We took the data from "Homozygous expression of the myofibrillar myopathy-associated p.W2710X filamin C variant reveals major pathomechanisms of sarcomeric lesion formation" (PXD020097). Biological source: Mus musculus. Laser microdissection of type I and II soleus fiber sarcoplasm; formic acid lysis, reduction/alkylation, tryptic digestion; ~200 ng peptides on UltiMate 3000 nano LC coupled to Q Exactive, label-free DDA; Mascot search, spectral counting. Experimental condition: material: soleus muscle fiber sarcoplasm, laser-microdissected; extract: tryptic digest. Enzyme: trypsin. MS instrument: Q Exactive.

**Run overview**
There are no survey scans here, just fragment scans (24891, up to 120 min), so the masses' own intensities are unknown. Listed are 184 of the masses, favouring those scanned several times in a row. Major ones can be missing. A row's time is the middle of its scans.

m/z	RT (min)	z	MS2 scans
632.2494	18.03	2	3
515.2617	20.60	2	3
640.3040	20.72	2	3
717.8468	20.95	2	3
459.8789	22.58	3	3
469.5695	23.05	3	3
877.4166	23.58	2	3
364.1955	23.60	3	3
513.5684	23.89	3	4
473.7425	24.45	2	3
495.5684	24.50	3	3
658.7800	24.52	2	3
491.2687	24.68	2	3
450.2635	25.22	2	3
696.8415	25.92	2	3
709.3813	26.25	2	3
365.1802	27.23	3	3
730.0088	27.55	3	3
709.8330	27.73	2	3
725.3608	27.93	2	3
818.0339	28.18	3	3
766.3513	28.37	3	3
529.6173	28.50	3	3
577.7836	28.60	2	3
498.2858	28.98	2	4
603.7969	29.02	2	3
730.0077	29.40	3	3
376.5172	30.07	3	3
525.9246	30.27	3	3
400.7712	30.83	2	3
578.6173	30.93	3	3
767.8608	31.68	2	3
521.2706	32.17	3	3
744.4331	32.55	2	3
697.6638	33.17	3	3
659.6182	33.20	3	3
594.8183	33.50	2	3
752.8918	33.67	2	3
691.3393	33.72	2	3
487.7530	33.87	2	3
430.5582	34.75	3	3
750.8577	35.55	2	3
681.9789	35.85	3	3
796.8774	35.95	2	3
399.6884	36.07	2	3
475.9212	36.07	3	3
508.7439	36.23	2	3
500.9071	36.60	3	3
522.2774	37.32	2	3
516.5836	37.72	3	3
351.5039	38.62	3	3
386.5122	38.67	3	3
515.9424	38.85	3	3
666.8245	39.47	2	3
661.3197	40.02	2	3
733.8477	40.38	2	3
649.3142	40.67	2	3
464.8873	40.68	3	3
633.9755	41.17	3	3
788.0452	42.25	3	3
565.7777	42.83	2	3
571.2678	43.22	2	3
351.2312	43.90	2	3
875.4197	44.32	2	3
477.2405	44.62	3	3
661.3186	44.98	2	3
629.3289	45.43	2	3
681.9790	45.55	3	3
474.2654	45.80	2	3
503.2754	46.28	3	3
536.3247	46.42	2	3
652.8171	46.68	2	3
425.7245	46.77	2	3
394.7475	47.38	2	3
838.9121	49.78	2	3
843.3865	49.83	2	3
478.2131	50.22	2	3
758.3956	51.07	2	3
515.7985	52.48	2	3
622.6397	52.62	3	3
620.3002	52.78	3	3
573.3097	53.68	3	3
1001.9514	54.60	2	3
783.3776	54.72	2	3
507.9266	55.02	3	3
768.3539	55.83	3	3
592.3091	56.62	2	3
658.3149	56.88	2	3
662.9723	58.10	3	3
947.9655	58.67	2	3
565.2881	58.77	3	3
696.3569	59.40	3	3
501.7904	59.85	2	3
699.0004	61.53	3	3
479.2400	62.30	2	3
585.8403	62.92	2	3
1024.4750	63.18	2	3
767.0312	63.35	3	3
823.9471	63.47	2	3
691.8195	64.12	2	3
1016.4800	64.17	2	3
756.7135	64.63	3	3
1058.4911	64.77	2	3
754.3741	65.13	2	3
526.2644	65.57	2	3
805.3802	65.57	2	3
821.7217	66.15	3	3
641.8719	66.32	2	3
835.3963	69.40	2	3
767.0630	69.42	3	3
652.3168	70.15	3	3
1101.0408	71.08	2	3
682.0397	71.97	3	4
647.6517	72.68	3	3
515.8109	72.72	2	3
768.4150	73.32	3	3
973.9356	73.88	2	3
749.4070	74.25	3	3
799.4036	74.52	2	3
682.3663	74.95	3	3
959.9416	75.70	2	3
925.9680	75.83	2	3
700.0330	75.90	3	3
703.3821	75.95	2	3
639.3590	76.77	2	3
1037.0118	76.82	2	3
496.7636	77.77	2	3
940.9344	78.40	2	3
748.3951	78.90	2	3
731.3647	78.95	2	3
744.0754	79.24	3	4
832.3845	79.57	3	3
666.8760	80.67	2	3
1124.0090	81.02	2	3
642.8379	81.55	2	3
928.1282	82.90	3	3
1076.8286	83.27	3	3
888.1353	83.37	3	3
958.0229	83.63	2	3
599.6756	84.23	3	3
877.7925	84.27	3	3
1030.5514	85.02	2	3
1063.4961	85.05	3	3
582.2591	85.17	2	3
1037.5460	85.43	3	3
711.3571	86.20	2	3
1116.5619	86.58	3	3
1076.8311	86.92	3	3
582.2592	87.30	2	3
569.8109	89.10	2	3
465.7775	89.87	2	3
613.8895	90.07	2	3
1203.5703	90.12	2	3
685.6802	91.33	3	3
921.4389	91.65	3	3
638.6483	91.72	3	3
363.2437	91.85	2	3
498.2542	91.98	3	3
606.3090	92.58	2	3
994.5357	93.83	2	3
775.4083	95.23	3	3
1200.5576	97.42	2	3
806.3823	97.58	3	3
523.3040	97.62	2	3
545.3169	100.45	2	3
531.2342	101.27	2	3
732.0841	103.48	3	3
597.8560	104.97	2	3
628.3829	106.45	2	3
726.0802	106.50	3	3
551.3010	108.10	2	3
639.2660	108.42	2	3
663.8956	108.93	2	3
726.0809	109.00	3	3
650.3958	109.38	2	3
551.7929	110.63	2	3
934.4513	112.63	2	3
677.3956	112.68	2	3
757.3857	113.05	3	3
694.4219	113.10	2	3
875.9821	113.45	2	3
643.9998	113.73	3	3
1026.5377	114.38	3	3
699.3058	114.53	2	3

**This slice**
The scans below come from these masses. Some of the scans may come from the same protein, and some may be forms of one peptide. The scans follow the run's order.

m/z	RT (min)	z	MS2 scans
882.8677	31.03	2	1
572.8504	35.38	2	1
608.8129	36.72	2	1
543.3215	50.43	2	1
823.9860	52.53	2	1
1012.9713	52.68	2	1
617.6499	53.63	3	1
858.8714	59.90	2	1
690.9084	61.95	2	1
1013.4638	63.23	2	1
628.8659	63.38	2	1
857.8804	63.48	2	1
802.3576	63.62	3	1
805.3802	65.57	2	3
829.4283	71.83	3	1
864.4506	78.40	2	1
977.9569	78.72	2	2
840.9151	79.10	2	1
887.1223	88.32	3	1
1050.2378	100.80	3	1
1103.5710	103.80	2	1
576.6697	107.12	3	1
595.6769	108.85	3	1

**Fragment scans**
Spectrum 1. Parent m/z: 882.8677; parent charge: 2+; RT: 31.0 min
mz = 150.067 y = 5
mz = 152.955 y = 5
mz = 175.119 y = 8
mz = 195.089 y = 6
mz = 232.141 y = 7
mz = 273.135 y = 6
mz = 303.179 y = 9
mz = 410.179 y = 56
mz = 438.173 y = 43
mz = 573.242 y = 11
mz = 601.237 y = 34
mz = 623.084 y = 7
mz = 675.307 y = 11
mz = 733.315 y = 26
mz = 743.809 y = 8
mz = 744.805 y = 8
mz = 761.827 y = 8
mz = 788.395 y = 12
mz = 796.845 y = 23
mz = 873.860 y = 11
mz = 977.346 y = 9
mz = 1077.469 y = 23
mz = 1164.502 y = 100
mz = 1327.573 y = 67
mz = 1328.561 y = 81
Fragment matches: 175.119 y1+; 195.089 internal-GH; 232.141 y2+; 303.179 y3+; 410.179 a5+; 438.173 b5+; 573.242 a6+; 601.237 b6+; 675.307 y6+; 788.395 y7+; 796.845 y14++; 873.860 p-H2O++; 977.346 b9+; 1077.469 y9+; 1164.502 y10+; 1327.573 y11+
Putative peptide: GDAGHYSC(+57.02)EIENEAGR (almost certain, 99%)
Protein: Titin (Ttn, A2ASS6)

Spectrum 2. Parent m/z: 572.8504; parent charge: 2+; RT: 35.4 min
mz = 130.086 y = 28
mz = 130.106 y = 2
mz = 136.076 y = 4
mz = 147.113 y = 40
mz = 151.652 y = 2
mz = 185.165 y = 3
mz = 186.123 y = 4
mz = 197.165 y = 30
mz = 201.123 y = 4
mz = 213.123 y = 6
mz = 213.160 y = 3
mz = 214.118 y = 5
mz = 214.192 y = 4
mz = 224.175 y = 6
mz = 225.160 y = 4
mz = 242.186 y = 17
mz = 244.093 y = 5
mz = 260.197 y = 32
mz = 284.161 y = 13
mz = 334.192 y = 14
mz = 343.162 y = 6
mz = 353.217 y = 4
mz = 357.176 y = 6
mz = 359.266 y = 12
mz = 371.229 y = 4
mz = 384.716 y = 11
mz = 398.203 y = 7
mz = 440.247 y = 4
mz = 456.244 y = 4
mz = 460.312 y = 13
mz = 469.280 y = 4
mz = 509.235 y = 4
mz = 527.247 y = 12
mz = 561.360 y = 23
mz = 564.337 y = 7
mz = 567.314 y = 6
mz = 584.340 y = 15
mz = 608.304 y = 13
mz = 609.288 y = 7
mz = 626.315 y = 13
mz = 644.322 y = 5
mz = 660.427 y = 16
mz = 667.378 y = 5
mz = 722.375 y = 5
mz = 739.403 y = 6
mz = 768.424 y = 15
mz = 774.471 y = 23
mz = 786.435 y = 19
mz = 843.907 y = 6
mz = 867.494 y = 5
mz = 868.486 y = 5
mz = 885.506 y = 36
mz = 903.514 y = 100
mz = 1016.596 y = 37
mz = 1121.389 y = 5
Fragment matches: 130.086 y1-NH3+; 147.113 y1+; 185.165 internal-VL-CO; 186.123 internal-NV-CO; 201.123 internal-VT; 213.160 internal-VL; 214.118 internal-NV; 214.192 a2+; 224.175 b2-H2O+; 225.160 b2-NH3+; 242.186 b2+; 244.093 internal-EN; 260.197 y2+; 284.161 b5-NH3++; 334.192 b6-H2O++; 343.162 internal-ENV; 353.217 b3-H2O+; 357.176 internal-IEN; 359.266 y3+; 371.229 b3+; 384.716 b7-H2O++; 456.244 internal-IENV; 460.312 y4+; 561.360 y5+; 564.337 p-NH3++; 567.314 b5-NH3+; 584.340 b5+; 660.427 y6+; 667.378 b6-H2O+; 768.424 b7-H2O+; 774.471 y7+; 786.435 b7+; 867.494 b8-H2O+; 885.506 b8+; 903.514 y8+; 1016.596 y9+
Putative peptide: KIENVTTVLK (almost certain, 99%)
Protein: Titin (Ttn, A2ASS6)

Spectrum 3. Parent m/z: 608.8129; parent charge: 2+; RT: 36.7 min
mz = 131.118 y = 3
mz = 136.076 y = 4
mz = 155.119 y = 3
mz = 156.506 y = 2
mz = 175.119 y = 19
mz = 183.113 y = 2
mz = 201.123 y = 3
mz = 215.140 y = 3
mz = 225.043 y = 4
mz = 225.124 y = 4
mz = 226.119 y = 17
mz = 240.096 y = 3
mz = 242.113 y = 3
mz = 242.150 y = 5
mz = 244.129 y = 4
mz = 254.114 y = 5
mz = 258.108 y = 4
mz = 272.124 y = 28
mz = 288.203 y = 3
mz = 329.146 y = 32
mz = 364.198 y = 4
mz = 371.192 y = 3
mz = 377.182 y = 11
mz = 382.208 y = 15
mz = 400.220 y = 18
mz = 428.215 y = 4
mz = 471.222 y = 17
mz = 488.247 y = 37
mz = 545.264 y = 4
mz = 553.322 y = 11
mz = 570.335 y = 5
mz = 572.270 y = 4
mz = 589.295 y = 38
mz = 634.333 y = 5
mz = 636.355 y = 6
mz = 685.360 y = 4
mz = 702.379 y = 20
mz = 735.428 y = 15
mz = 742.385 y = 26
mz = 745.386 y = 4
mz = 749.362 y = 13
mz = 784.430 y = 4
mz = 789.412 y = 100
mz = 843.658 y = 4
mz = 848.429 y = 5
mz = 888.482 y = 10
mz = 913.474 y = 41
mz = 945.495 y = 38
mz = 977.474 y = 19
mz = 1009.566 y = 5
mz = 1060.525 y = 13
Fragment matches: 175.119 y1+; 183.113 internal-SI-H2O; 201.123 internal-SI; 215.140 internal-IT; 244.129 a2+; 254.114 b2-H2O+; 272.124 b2+; 329.146 b3+; 400.220 a4+; 428.215 b4+; 471.222 y4-NH3+; 488.247 y4+; 572.270 y5-NH3+; 589.295 y5+; 702.379 y6+; 789.412 y7+; 888.482 y8+; 945.495 y9+; 1060.525 y10+
Putative peptide: K(+27.99)DGVSITPSER (highly likely, 85%) or (+27.99)-KDGVSITPSER (less likely, 5%)
Protein: Titin (Ttn, A2ASS6)

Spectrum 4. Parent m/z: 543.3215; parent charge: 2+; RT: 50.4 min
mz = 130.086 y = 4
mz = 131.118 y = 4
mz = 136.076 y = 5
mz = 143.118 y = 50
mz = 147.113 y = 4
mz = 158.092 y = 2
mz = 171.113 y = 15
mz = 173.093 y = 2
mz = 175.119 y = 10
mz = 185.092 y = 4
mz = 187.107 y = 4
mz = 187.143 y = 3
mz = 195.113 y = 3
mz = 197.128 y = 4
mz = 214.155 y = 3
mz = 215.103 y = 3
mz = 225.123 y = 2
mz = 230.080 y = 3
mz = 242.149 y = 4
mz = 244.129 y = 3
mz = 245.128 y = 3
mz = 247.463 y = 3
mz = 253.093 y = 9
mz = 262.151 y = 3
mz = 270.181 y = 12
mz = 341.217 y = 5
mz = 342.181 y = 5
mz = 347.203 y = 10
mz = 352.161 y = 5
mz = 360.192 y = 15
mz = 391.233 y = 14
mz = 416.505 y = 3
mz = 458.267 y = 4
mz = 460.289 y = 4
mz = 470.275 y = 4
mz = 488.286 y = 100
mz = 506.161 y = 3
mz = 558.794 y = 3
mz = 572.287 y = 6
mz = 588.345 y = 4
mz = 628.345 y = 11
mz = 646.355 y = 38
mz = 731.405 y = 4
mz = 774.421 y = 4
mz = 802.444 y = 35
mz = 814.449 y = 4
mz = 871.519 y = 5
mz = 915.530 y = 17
Fragment matches: 130.086 y1-NH3+; 143.118 a2+; 147.113 y1+; 171.113 b2+; 195.113 internal-PP; 245.128 internal-PF; 270.181 internal-LK(+27.99); 342.181 internal-PPF; 391.233 y3+; 458.267 y8++; 470.275 y4-H2O+; 488.286 y4+; 628.345 y6-H2O+; 646.355 y6+; 802.444 y7+; 915.530 y8+
Putative peptide: AVLK(+27.99)GTPPFK (highly likely, 90%)
Protein: Titin (Ttn, A2ASS6)

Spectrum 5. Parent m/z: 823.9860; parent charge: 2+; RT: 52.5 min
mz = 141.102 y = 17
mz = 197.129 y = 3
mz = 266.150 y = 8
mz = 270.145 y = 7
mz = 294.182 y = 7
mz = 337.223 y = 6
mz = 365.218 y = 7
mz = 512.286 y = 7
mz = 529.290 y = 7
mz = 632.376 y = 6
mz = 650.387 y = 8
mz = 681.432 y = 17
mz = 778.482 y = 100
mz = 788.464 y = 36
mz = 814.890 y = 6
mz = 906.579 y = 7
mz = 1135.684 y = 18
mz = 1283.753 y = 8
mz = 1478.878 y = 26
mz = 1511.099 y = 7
Fragment matches: 141.102 a2+; 197.129 internal-PV; 266.150 b3+; 294.182 internal-PPV; 337.223 a4+; 365.218 b4+; 512.286 b5+; 681.432 y7+; 778.482 y8+; 788.464 y15++; 906.579 y9+; 1135.684 y11+; 1478.878 y14+
Putative peptide: APPVFTQKPPPVGALK (almost certain, 99%)
Protein: Titin (Ttn, A2ASS6)

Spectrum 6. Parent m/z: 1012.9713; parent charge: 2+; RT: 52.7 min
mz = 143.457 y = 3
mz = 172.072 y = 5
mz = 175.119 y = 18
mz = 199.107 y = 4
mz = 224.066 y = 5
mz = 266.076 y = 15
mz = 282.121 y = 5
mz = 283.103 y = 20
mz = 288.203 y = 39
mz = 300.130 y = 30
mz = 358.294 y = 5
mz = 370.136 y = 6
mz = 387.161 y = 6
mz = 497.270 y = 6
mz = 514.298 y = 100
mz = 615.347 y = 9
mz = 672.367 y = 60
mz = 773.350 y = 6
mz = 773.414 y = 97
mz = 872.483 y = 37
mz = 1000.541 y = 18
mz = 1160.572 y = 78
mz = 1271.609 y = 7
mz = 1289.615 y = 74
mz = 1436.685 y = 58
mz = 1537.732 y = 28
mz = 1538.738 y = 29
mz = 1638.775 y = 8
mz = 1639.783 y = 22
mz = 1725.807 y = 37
Fragment matches: 172.072 b2+; 175.119 y1+; 199.107 internal-TP; 282.121 b3-H2O+; 283.103 b3-NH3+; 288.203 y2+; 300.130 b3+; 370.136 b4-NH3+; 387.161 b4+; 497.270 y4-NH3+; 514.298 y4+; 615.347 y5+; 672.367 y6+; 773.414 y7+; 872.483 y8+; 1000.541 y9+; 1160.572 y10+; 1271.609 y11-H2O+; 1289.615 y11+; 1436.685 y12+; 1537.732 y13+; 1538.738 y13+ 13C; 1638.775 y14+; 1725.807 y15+
Putative peptide: NGQSTTFEC(+57.02)QVTGTPEIR (almost certain, 99%)
Protein: Titin (Ttn, A2ASS6)

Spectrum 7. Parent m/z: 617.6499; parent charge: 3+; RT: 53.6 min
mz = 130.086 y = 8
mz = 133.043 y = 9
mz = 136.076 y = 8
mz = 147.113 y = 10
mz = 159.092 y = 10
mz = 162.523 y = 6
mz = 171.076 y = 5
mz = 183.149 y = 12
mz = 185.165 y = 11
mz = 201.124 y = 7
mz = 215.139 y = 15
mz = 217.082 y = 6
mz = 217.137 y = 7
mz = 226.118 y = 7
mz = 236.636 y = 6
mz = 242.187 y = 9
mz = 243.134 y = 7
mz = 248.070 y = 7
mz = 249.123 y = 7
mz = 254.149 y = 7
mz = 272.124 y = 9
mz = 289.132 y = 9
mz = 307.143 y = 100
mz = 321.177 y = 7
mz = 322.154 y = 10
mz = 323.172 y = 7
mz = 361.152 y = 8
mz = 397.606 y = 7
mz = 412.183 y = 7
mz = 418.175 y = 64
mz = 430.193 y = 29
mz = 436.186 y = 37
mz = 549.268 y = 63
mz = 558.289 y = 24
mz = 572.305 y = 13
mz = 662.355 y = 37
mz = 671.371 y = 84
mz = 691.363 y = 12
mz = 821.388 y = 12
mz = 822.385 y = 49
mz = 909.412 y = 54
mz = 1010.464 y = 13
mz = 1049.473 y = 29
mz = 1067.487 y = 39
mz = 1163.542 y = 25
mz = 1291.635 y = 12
Fragment matches: 130.086 y1-NH3+; 133.043 C(cam) immonium; 147.113 y1+; 215.139 internal-LE-CO; 217.082 internal-DT; 242.187 b2+; 243.134 internal-LE; 248.070 internal-SC(+57.02); 289.132 y2-H2O+; 307.143 y2+; 361.152 internal-SC(+57.02)I; 418.175 y3-H2O+; 436.186 y3+; 549.268 y4+; 572.305 b6+; 662.355 y5+; 671.371 b7+; 822.385 y6+; 909.412 y7+; 1010.464 y8+; 1049.473 y9-H2O+; 1067.487 y9+; 1163.542 y10-NH3+
Putative peptide: LKDTGGVLGTSC(+57.02)ILEC(+57.02)K (almost certain, 99%)
Protein: Titin (Ttn, A2ASS6)

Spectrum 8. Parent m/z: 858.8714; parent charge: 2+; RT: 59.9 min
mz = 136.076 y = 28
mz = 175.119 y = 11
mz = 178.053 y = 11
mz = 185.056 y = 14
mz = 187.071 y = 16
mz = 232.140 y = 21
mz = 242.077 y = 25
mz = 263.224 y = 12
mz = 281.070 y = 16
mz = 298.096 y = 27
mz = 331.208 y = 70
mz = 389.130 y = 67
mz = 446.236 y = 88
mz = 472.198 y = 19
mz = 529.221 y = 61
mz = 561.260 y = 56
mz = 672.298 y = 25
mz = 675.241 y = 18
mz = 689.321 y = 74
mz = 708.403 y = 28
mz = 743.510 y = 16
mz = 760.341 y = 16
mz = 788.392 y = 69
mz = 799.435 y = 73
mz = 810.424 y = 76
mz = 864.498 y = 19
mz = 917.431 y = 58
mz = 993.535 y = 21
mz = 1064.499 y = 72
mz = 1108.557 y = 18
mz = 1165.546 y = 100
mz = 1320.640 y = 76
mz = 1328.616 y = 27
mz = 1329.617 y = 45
Fragment matches: 136.076 Y immonium; 175.119 y1+; 185.056 b2-H2O+; 187.071 internal-GE; 232.140 y2+; 242.077 b3-H2O+; 331.208 y3+; 389.130 b4+; 446.236 y4+; 561.260 y5+; 672.298 y6-NH3+; 689.321 y6+; 788.392 y7+; 917.431 y8+; 1064.499 y9+; 1165.546 y10+; 1328.616 y11+
Putative peptide: DSGEYTFEVQN(+0.98)DVGR (almost certain, 99%)
Protein: Titin (Ttn, A2ASS6)

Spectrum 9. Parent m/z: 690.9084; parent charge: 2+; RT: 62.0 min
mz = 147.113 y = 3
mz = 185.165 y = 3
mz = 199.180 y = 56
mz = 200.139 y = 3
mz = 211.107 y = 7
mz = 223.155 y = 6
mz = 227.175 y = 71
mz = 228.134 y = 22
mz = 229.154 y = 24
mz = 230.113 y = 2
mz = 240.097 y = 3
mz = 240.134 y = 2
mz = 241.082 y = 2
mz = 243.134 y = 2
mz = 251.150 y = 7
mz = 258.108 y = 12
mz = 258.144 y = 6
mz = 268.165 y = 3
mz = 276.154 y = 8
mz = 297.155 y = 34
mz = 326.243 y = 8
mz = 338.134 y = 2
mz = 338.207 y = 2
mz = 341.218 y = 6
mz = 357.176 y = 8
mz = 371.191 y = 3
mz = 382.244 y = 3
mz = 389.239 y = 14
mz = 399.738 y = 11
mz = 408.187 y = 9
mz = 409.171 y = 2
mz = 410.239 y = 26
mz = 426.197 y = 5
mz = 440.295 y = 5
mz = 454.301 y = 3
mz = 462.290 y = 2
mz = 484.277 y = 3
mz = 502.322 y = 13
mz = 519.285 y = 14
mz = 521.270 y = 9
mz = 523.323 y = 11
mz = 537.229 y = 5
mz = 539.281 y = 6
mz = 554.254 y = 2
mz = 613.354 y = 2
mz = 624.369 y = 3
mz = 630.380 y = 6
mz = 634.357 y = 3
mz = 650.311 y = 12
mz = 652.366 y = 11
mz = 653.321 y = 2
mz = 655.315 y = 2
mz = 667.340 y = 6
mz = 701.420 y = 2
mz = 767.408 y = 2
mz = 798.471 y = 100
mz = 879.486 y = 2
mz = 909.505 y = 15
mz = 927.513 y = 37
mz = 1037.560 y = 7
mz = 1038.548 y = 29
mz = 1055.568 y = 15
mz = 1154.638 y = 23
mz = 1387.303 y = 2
Fragment matches: 147.113 y1+; 199.180 a2+; 200.139 internal-VQ-CO; 227.175 b2+; 228.134 internal-VQ; 230.113 internal-QE-CO; 240.097 internal-QE-H2O; 243.134 internal-IE; 258.108 internal-QE; 258.144 y2-H2O+; 276.154 y2+; 297.155 internal-PAQ; 326.243 b3+; 341.218 internal-LVQ; 357.176 internal-VQE; 389.239 y3+; 399.738 y7++; 410.239 internal-PAQI; 426.197 internal-QEPA; 454.301 b4+; 484.277 internal-QIIE; 502.322 y4+; 519.285 y9-H2O++; 523.323 internal-PAQII; 613.354 y5-NH3+; 630.380 y5+; 652.366 internal-PAQIIE; 701.420 y6+; 798.471 y7+; 879.486 b8+; 909.505 y8-H2O+; 927.513 y8+; 1037.560 y9-H2O+; 1038.548 y9-NH3+; 1055.568 y9+; 1154.638 y10+
Putative peptide: LLVQEPAQIIEK (almost certain, 99%)
Protein: Titin (Ttn, A2ASS6)

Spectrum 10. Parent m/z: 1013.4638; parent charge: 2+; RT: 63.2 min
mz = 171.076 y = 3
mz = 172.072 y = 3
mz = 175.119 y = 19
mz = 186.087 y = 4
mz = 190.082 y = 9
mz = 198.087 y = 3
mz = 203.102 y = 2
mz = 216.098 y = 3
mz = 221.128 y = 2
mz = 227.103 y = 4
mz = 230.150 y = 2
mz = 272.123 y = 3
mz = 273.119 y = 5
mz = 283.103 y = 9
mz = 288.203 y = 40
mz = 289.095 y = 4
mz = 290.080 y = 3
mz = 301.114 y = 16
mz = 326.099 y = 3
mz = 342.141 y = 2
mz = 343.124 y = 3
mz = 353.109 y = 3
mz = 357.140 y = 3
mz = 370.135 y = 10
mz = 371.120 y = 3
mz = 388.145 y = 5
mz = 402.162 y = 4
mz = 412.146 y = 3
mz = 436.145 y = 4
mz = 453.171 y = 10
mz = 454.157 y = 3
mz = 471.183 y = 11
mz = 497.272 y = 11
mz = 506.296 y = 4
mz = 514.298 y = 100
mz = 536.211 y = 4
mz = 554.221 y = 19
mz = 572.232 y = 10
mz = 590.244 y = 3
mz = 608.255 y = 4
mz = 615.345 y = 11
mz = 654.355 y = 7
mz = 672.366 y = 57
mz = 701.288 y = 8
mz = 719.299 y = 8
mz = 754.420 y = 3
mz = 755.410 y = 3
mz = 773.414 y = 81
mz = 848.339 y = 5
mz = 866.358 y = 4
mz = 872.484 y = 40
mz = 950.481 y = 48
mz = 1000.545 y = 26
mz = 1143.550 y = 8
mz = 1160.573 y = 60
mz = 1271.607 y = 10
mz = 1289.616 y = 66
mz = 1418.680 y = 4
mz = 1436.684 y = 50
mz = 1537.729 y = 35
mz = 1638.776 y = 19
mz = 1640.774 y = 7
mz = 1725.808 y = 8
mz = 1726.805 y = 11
Against scan 6, this peptide measures about 0.98 Da heavier. Shared peaks include scan 6's y8+, y9+, y10+, y11+, y12+, y13+, y14+ and y15+. Moved by the same mass: scan 6's b3+ to 301.114, b4+ to 388.145.
Fragment matches: 175.119 y1+; 186.087 internal-GQ; 198.087 internal-QS-H2O; 203.102 internal-TT; 216.098 internal-QS; 227.103 internal-PE; 273.119 a3+; 283.103 b3-H2O+; 288.203 y2+; 289.095 internal-C(+57.02)Q; 290.080 internal-EC(+57.02); 301.114 b3+; 370.135 b4-H2O+; 371.120 b4-NH3+; 388.145 b4+; 471.183 b5-H2O+; 497.272 y4-NH3+; 514.298 y4+; 572.232 b6-H2O+; 590.244 b6+; 615.345 y5+; 654.355 y6-H2O+; 672.366 y6+; 719.299 b7-H2O+; 755.410 y7-H2O+; 773.414 y7+; 848.339 b8-H2O+; 866.358 b8+; 872.484 y8+; 1000.545 y9+; 1143.550 y10-NH3+; 1160.573 y10+; 1271.607 y11-H2O+; 1289.616 y11+; 1418.680 y12-H2O+; 1436.684 y12+; 1537.729 y13+; 1638.776 y14+; 1725.808 y15+; 1726.805 y15+ 13C
Putative peptide: N(+0.98)GQSTTFEC(+57.02)QVTGTPEIR (highly likely, 95%)
Protein: Titin (Ttn, A2ASS6)

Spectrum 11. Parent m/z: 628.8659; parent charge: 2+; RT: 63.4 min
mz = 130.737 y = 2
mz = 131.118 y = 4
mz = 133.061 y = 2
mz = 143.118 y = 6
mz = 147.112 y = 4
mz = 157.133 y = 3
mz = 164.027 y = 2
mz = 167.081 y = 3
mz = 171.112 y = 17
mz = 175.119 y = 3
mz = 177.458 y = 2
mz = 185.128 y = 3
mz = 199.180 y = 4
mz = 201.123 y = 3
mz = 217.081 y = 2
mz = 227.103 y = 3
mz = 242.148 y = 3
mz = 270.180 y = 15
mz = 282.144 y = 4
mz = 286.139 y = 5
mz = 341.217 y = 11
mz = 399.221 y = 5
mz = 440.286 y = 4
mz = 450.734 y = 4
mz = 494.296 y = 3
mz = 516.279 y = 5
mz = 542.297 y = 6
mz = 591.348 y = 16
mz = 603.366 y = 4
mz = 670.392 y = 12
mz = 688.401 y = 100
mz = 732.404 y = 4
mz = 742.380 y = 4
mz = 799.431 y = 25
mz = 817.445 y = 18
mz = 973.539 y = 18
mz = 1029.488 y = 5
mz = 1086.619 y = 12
Fragment matches: 143.118 a2+; 147.112 y1+; 157.133 internal-AL-CO; 171.112 b2+; 185.128 internal-AL; 227.103 internal-EP; 270.180 internal-LK(+27.99); 282.144 internal-PPS; 286.139 internal-K(+27.99)E; 341.217 internal-ALK(+27.99); 399.221 internal-LK(+27.99)E; 440.286 b4+; 494.296 y4+; 542.297 internal-PPSFI; 591.348 y5+; 670.392 y6-H2O+; 688.401 y6+; 799.431 y7-H2O+; 817.445 y7+; 973.539 y8+; 1086.619 y9+
Putative peptide: VALK(+27.99)EPPSFIK (highly likely, 90%)
Protein: Titin (Ttn, A2ASS6)

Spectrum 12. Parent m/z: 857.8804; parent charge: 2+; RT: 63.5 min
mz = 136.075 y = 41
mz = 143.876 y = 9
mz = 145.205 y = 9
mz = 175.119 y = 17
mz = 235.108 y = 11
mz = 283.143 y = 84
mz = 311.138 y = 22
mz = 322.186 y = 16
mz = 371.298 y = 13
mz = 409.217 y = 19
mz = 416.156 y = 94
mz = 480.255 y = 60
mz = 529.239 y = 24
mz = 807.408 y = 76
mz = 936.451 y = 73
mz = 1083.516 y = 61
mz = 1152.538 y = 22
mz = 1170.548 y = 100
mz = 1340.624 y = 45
Fragment matches: 136.075 Y immonium; 175.119 y1+; 235.108 internal-FS; 283.143 a2+; 311.138 b2+; 322.186 y2+; 409.217 y3+; 480.255 y4+; 807.408 y7+; 936.451 y8+; 1083.516 y9+; 1152.538 y10-H2O+; 1170.548 y10+; 1340.624 y12-CH4SO+
Putative peptide: YFSM(+15.99)SFENNVASFR (almost certain, 99%)
Protein: Titin (Ttn, A2ASS6)

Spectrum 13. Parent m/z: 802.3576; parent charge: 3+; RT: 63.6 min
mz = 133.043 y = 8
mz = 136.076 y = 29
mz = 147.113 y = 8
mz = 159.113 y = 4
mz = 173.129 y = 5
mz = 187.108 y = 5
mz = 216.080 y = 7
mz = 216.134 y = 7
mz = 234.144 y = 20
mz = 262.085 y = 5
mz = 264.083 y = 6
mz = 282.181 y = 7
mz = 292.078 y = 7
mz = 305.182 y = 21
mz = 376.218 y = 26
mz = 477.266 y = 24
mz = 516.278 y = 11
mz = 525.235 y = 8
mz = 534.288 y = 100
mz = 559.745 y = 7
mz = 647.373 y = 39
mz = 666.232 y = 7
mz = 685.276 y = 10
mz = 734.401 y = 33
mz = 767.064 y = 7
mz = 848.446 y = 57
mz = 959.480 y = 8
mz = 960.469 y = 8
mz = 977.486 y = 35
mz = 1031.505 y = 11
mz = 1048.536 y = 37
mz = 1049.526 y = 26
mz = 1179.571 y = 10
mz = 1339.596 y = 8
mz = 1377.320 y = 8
Fragment matches: 133.043 C(cam) immonium; 136.076 Y immonium; 147.113 y1+; 159.113 a2+; 187.108 b2+; 216.134 y2-H2O+; 234.144 y2+; 262.085 internal-TC(+57.02); 264.083 internal-C(+57.02)M-CO; 282.181 b3-H2O+; 292.078 internal-C(+57.02)M; 305.182 y3+; 376.218 y4+; 477.266 y5+; 516.278 y6-H2O+; 534.288 y6+; 647.373 y7+; 734.401 y8+; 848.446 y9+; 959.480 y10-H2O+; 960.469 y10-NH3+; 977.486 y10+; 1031.505 y11-NH3+; 1179.571 y12+; 1339.596 y13+
Putative peptide: VSINDSGEYTC(+57.02)MAENSIGTAASK (almost certain, 99%)
Protein: Titin (Ttn, A2ASS6)

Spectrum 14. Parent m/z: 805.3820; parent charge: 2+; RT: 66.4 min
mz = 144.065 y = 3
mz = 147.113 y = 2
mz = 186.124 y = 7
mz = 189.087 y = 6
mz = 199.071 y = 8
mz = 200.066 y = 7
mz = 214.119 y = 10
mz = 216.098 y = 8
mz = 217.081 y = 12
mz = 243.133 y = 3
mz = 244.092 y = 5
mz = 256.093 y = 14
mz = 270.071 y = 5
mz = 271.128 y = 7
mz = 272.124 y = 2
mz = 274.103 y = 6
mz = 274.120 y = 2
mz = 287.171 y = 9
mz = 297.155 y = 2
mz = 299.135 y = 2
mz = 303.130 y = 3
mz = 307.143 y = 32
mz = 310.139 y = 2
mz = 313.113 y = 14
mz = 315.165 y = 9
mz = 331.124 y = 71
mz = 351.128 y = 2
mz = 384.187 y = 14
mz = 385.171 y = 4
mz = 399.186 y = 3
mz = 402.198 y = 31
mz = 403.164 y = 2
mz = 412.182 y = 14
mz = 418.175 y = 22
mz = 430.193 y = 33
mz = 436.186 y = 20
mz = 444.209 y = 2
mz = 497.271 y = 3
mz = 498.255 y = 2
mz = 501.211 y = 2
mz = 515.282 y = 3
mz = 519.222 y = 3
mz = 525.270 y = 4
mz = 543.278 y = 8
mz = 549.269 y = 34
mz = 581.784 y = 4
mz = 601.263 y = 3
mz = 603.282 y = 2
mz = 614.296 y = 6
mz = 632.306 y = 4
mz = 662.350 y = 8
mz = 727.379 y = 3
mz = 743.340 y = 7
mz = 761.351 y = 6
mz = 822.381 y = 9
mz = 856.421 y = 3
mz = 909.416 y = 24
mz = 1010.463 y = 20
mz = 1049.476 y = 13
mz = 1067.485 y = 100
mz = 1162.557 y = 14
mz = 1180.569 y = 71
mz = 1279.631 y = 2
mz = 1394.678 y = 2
Relative to scan 7, the neutral mass is about 241.18 Da lighter. Recurring here: that scan's y2+, y3+, y4+, y5+, y6+, y7+, y8+ and y9+. Moved by the same mass: scan 7's b6+ to 331.124 (b4+ here), b7+ to 430.193 (b5+ here).
Fragment matches: 147.113 y1+; 189.087 a2+; 199.071 b2-H2O+; 214.119 internal-GGV; 216.098 internal-TGG; 217.081 b2+; 243.133 internal-LE; 256.093 b3-H2O+; 274.103 b3+; 274.120 internal-C(+57.02)I; 303.130 a4+; 307.143 y2+; 313.113 b4-H2O+; 315.165 internal-TGGV; 331.124 b4+; 402.198 a5+; 403.164 internal-LEC(+57.02); 412.182 b5-H2O+; 418.175 y3-H2O+; 430.193 b5+; 436.186 y3+; 515.282 a6+; 525.270 b6-H2O+; 543.278 b6+; 549.269 y4+; 581.784 y10-H2O++; 662.350 y5+; 822.381 y6+; 909.416 y7+; 1010.463 y8+; 1049.476 y9-H2O+; 1067.485 y9+; 1162.557 y10-H2O+; 1180.569 y10+; 1279.631 y11+
Putative peptide: DTGGVLGTSC(+57.02)ILEC(+57.02)K (almost certain, 99%)
Protein: Titin (Ttn, A2ASS6)

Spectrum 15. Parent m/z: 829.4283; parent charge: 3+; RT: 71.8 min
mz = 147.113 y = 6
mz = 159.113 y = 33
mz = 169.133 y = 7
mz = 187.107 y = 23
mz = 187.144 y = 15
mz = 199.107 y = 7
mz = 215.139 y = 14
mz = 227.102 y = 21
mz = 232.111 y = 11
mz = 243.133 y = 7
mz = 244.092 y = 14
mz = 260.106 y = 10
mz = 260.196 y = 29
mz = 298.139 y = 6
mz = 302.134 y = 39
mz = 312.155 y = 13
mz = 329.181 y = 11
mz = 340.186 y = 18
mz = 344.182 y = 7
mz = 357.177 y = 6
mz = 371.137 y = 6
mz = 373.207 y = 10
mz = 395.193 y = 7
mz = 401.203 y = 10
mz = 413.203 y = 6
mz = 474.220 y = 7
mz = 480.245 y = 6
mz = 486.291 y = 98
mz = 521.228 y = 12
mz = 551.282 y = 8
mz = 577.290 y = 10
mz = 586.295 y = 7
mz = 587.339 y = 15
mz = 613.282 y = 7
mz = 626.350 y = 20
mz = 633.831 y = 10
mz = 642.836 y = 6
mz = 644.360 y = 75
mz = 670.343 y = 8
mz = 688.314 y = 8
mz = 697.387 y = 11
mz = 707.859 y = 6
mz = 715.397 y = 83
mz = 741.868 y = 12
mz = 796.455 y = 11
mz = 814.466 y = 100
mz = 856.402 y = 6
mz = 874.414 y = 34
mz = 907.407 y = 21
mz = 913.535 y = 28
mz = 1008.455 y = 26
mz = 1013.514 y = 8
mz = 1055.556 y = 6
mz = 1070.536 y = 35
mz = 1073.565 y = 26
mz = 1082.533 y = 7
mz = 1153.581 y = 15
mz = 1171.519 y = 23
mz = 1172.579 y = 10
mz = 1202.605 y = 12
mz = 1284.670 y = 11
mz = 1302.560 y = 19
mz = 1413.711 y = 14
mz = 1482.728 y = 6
Fragment matches: 147.113 y1+; 159.113 a2+; 187.107 b2+; 187.144 internal-TL-CO; 199.107 internal-TP; 215.139 internal-TL; 227.102 internal-PE; 232.111 internal-C(+57.02)V-CO; 243.133 internal-LE; 260.106 internal-C(+57.02)V; 260.196 y2+; 302.134 b3+; 312.155 internal-DPV; 329.181 internal-VAGT; 340.186 internal-PEL; 344.182 internal-TLE; 373.207 a4+; 401.203 b4+; 413.203 internal-DPVT; 474.220 internal-TEKD; 486.291 y4+; 577.290 b11-H2O++; 586.295 b11++; 587.339 y5+; 613.282 b6-H2O+; 626.350 y6-H2O+; 633.831 b12-H2O++; 642.836 b12++; 644.360 y6+; 697.387 y7-H2O+; 715.397 y7+; 796.455 y8-H2O+; 814.466 y8+; 856.402 b8-H2O+; 874.414 b8+; 913.535 y9+; 1055.556 y10-H2O+; 1070.536 b10+; 1073.565 y10+; 1153.581 b11-H2O+; 1202.605 y11+; 1284.670 b12+; 1413.711 b13+
Putative peptide: SVDVTEKDPVTLEC(+57.02)VVAGTPELK (almost certain, 99%)
Protein: Titin (Ttn, A2ASS6)

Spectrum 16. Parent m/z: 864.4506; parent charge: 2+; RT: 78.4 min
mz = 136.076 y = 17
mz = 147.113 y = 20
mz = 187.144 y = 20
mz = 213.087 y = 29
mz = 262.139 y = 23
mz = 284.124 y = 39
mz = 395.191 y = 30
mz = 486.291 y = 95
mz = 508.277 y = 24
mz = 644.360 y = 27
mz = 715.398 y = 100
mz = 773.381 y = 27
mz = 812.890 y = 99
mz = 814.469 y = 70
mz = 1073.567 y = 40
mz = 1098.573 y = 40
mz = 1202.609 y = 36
Against scan 15, this peptide measures about 758.38 Da lighter. Shared peaks include that scan's y1+, y4+, y6+, y7+, y8+, y10+ and y11+.
Fragment matches: 147.113 y1+; 213.087 b2+; 395.191 b4-H2O+; 486.291 y4+; 508.277 b5-H2O+; 644.360 y6+; 715.398 y7+; 814.469 y8+; 1073.567 y10+; 1202.609 y11+
Putative peptide: DPVTLEC(+57.02)VVAGTPELK (almost certain, 99%)
Protein: Titin (Ttn, A2ASS6)

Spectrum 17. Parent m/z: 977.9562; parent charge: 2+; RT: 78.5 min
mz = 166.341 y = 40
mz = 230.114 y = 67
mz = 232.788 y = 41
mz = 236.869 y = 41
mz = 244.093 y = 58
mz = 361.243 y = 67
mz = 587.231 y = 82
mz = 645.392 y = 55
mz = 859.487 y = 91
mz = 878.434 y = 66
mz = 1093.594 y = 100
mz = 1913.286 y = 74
Fragment matches: 244.093 internal-EN; 361.243 y3+; 587.231 b5+; 645.392 y6+; 859.487 y8+; 1093.594 y10+
Putative peptide: DDENLQM(+15.99)SFVDNVATLK (highly likely, 90%)
Protein: Titin (Ttn, A2ASS6)

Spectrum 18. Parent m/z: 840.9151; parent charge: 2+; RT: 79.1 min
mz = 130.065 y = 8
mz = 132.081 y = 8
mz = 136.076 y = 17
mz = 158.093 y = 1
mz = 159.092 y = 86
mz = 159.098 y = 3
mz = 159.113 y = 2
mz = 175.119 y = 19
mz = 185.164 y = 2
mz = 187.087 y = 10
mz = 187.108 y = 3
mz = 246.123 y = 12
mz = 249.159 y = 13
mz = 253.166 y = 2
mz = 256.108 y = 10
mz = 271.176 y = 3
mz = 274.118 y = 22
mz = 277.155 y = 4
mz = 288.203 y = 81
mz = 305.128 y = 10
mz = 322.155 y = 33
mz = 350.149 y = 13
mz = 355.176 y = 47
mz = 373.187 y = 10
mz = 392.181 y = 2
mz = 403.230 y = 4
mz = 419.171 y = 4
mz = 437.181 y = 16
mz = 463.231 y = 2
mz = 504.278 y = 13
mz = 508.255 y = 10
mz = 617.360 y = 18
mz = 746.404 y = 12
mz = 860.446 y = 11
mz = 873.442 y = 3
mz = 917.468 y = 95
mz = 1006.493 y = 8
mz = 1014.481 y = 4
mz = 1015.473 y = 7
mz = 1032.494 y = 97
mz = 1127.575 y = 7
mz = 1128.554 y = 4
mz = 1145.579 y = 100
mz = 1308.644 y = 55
Fragment matches: 136.076 Y immonium; 158.093 y1-NH3+; 159.092 W immonium; 159.113 a2+; 175.119 y1+; 187.108 b2+; 246.123 internal-SW-CO; 249.159 internal-YL-CO; 256.108 internal-SW-H2O; 271.176 y2-NH3+; 274.118 internal-SW; 277.155 internal-YL; 288.203 y2+; 322.155 internal-WY-CO; 350.149 internal-WY; 355.176 b3-H2O+; 373.187 b3+; 392.181 internal-YLD; 403.230 y3+; 419.171 internal-SWY-H2O; 437.181 internal-SWY; 463.231 internal-WYL; 504.278 y4+; 617.360 y5+; 746.404 y6+; 860.446 y7+; 917.468 y8+; 1014.481 y9-H2O+; 1015.473 y9-NH3+; 1032.494 y9+; 1127.575 y10-H2O+; 1128.554 y10-NH3+; 1145.579 y10+; 1308.644 y11+
Putative peptide: VSWYLDGNEITDLR (almost certain, 99%)
Protein: Titin (Ttn, A2ASS6)

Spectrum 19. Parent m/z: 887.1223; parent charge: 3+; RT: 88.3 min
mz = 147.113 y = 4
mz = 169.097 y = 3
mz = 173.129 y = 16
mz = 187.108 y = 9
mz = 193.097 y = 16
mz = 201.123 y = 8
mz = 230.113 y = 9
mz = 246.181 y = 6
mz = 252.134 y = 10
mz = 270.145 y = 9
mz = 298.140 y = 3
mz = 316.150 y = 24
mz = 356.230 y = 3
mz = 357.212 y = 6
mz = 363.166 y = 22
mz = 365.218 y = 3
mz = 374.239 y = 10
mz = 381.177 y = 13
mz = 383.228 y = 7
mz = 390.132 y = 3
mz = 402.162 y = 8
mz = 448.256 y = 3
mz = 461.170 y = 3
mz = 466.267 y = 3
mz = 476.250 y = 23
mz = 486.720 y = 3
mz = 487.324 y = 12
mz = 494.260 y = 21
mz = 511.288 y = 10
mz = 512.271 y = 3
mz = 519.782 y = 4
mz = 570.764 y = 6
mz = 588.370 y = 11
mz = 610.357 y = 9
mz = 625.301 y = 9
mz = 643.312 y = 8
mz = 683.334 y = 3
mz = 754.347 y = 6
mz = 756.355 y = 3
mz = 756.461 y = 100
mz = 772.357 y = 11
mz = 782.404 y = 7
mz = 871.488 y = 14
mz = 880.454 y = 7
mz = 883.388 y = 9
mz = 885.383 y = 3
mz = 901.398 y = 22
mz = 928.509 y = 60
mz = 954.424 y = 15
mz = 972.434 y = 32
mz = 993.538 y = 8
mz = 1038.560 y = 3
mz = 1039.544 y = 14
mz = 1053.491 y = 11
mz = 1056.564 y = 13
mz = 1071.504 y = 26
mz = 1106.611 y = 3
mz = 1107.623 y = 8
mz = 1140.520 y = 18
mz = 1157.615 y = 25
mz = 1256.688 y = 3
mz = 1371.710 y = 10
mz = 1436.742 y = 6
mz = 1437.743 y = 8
Fragment matches: 147.113 y1+; 169.097 internal-PA; 173.129 internal-SI-CO; 187.108 internal-VS; 201.123 internal-SI; 230.113 internal-TQ; 246.181 y2+; 270.145 a3+; 298.140 b3+; 316.150 internal-SID; 356.230 y3-H2O+; 357.212 y3-NH3+; 374.239 y3+; 381.177 b4-H2O+; 383.228 internal-PATI; 402.162 internal-TQGD; 487.324 y4+; 494.260 b5-H2O+; 511.288 internal-PATLQ; 512.271 b5+; 519.782 y10-H2O++; 588.370 y5+; 610.357 internal-PATLQV; 756.461 y7+; 871.488 y8+; 928.509 y9+; 1038.560 y10-H2O+; 1039.544 y10-NH3+; 1056.564 y10+; 1157.615 y11+; 1256.688 y12+; 1371.710 y13+
Putative peptide: EPATIM(+15.99)EEAVSIDVTQGDPATLQVK selected as M+1 (highly likely, 90%)
Protein: Titin (Ttn, A2ASS6)

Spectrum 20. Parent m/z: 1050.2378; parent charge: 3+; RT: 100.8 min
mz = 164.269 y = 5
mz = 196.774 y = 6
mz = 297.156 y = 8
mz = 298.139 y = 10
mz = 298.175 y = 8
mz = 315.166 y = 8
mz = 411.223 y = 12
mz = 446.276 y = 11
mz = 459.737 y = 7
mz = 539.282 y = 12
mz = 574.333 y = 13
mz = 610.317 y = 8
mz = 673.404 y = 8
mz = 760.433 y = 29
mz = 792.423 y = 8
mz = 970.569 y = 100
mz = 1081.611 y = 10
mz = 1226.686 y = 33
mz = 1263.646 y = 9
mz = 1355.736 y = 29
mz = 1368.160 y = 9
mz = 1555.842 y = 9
Fragment matches: 297.156 b3-H2O+; 298.139 b3-NH3+; 298.175 internal-PIS; 315.166 b3+; 411.223 b4-NH3+; 446.276 y3+; 539.282 internal-PAELQ; 574.333 y4+; 610.317 internal-PAELQA; 673.404 y5+; 760.433 y6+; 970.569 y8+; 1081.611 y9-NH3+; 1226.686 y11+; 1263.646 b13-H2O+; 1355.736 y12+; 1555.842 y14+
Putative peptide: LNSLTVVAGEPAELQASIEGAQPISVQWLK (highly likely, 90%)
Protein: Titin (Ttn, A2ASS6)

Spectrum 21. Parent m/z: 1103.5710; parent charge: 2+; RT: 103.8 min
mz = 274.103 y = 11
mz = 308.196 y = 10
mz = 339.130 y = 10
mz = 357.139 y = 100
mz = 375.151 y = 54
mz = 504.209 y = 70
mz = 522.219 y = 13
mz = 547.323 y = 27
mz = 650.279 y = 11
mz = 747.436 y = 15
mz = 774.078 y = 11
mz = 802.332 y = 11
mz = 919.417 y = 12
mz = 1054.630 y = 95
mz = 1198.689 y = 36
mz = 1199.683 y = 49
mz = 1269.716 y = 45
Fragment matches: 274.103 b3+; 308.196 internal-PPI; 357.139 b4-H2O+; 375.151 b4+; 504.209 b5-H2O+; 522.219 b5+; 547.323 y4+; 650.279 b6+; 747.436 y6+; 919.417 b9-H2O+; 1054.630 y9+; 1198.689 y11+; 1199.683 y11+ 13C; 1269.716 y12+
Putative peptide: (+27.99)-SSATFQSTVAGSPPISITWLK (less likely, 35%)
Protein: Titin (Ttn, A2ASS6), if the peptide is right

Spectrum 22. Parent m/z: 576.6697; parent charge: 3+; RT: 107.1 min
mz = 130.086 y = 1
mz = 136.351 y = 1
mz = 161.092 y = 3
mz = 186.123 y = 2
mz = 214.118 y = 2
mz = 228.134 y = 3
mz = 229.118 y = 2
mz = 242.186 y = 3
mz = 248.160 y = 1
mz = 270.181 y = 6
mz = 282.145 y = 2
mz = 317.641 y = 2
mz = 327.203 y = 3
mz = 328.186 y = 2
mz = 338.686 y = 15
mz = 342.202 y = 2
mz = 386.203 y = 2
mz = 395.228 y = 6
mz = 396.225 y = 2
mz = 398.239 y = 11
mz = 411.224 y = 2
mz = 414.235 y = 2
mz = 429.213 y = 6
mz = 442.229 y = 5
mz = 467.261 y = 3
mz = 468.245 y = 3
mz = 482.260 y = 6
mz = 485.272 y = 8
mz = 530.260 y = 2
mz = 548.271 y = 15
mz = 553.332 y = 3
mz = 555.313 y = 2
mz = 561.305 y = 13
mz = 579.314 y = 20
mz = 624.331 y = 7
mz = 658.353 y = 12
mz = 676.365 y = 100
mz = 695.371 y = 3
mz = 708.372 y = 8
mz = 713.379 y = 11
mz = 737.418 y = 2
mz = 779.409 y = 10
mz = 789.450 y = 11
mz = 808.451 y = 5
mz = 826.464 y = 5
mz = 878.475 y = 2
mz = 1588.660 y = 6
Fragment matches: 130.086 y1-NH3+; 186.123 internal-NV-CO; 214.118 internal-NV; 228.134 internal-IN; 229.118 internal-LD; 248.160 y2+; 282.145 internal-PPS; 327.203 internal-INV; 328.186 internal-VLD; 338.686 y6++; 342.202 internal-LDL; 386.203 b4+; 395.228 y3+; 414.235 internal-SINV; 429.213 internal-PPSF; 442.229 internal-NVLD; 467.261 b5-H2O+; 468.245 b5-NH3+; 482.260 y4+; 485.272 b5+; 530.260 internal-PPSFT; 561.305 y5-H2O+; 579.314 y5+; 658.353 y6-H2O+; 676.365 y6+; 695.371 b7-H2O+; 713.379 b7+; 789.450 y7+; 808.451 b8-H2O+; 826.464 b8+
Putative peptide: ASINVLDLIIPPSFTK (almost certain, 99%)
Protein: Titin (Ttn, A2ASS6)

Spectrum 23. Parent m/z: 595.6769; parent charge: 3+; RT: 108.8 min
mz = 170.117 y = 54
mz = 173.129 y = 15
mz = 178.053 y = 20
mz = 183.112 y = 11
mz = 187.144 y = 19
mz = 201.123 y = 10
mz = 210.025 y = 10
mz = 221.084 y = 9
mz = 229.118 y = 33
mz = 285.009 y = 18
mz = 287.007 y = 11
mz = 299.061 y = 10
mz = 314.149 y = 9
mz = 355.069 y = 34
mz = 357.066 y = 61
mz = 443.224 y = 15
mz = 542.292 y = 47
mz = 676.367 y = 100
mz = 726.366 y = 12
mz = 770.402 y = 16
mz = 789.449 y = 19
Fragment matches: 443.224 b4+; 542.292 b5+; 676.367 y6+; 770.402 b7+; 789.449 y7+
Putative peptide: (+57.02)-ASINVLDLIIPPSFTK (about even, 40%)
Protein: Titin (Ttn, A2ASS6), if the peptide is right

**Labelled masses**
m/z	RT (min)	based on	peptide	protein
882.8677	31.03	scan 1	GDAGHYSC(+57.02)EIENEAGR	Ttn
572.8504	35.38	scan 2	KIENVTTVLK	Ttn
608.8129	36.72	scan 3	K(+27.99)DGVSITPSER (site uncertain)	Ttn
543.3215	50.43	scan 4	AVLK(+27.99)GTPPFK	Ttn
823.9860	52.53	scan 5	APPVFTQKPPPVGALK	Ttn
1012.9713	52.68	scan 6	NGQSTTFEC(+57.02)QVTGTPEIR	Ttn
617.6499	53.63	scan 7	LKDTGGVLGTSC(+57.02)ILEC(+57.02)K	Ttn
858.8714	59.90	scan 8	DSGEYTFEVQN(+0.98)DVGR	Ttn
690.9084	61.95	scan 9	LLVQEPAQIIEK	Ttn
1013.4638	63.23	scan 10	N(+0.98)GQSTTFEC(+57.02)QVTGTPEIR	Ttn
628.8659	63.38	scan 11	VALK(+27.99)EPPSFIK	Ttn
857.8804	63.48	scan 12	YFSM(+15.99)SFENNVASFR	Ttn
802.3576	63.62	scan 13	VSINDSGEYTC(+57.02)MAENSIGTAASK	Ttn
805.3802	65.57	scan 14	DTGGVLGTSC(+57.02)ILEC(+57.02)K	Ttn
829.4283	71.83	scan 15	SVDVTEKDPVTLEC(+57.02)VVAGTPELK	Ttn
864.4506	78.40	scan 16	DPVTLEC(+57.02)VVAGTPELK	Ttn
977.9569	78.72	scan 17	DDENLQM(+15.99)SFVDNVATLK	Ttn
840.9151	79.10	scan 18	VSWYLDGNEITDLR	Ttn
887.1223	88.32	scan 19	EPATIM(+15.99)EEAVSIDVTQGDPATLQVK selected as M+1	Ttn
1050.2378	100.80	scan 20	LNSLTVVAGEPAELQASIEGAQPISVQWLK	Ttn
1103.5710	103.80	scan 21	(+27.99)-SSATFQSTVAGSPPISITWLK (only a guess)	Ttn, if the peptide is right
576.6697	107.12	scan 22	ASINVLDLIIPPSFTK	Ttn
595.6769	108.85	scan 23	(+57.02)-ASINVLDLIIPPSFTK (only a guess)	Ttn, if the peptide is right

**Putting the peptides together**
- Scans 1, 2, 3, 4, 5, 6, 7, 8, 9, 10, 11, 12, 13, 14, 15, 16, 17, 18, 19, 20 and 22: 20 peptides of Titin (Ttn, A2ASS6). These scans cover residues 5465-5489, 5533-5547, 5552-5567, 5763-5794, 5930-5950, 6023-6034, 6037-6059, 6074-6087, 6239-6248, 6504-6533, 6694-6710, 6909-6919, 6939-6954, 7029-7051, 7105-7121 and 7344-7359 of its 35213 residues. Scans 21 and 23 may belong here too.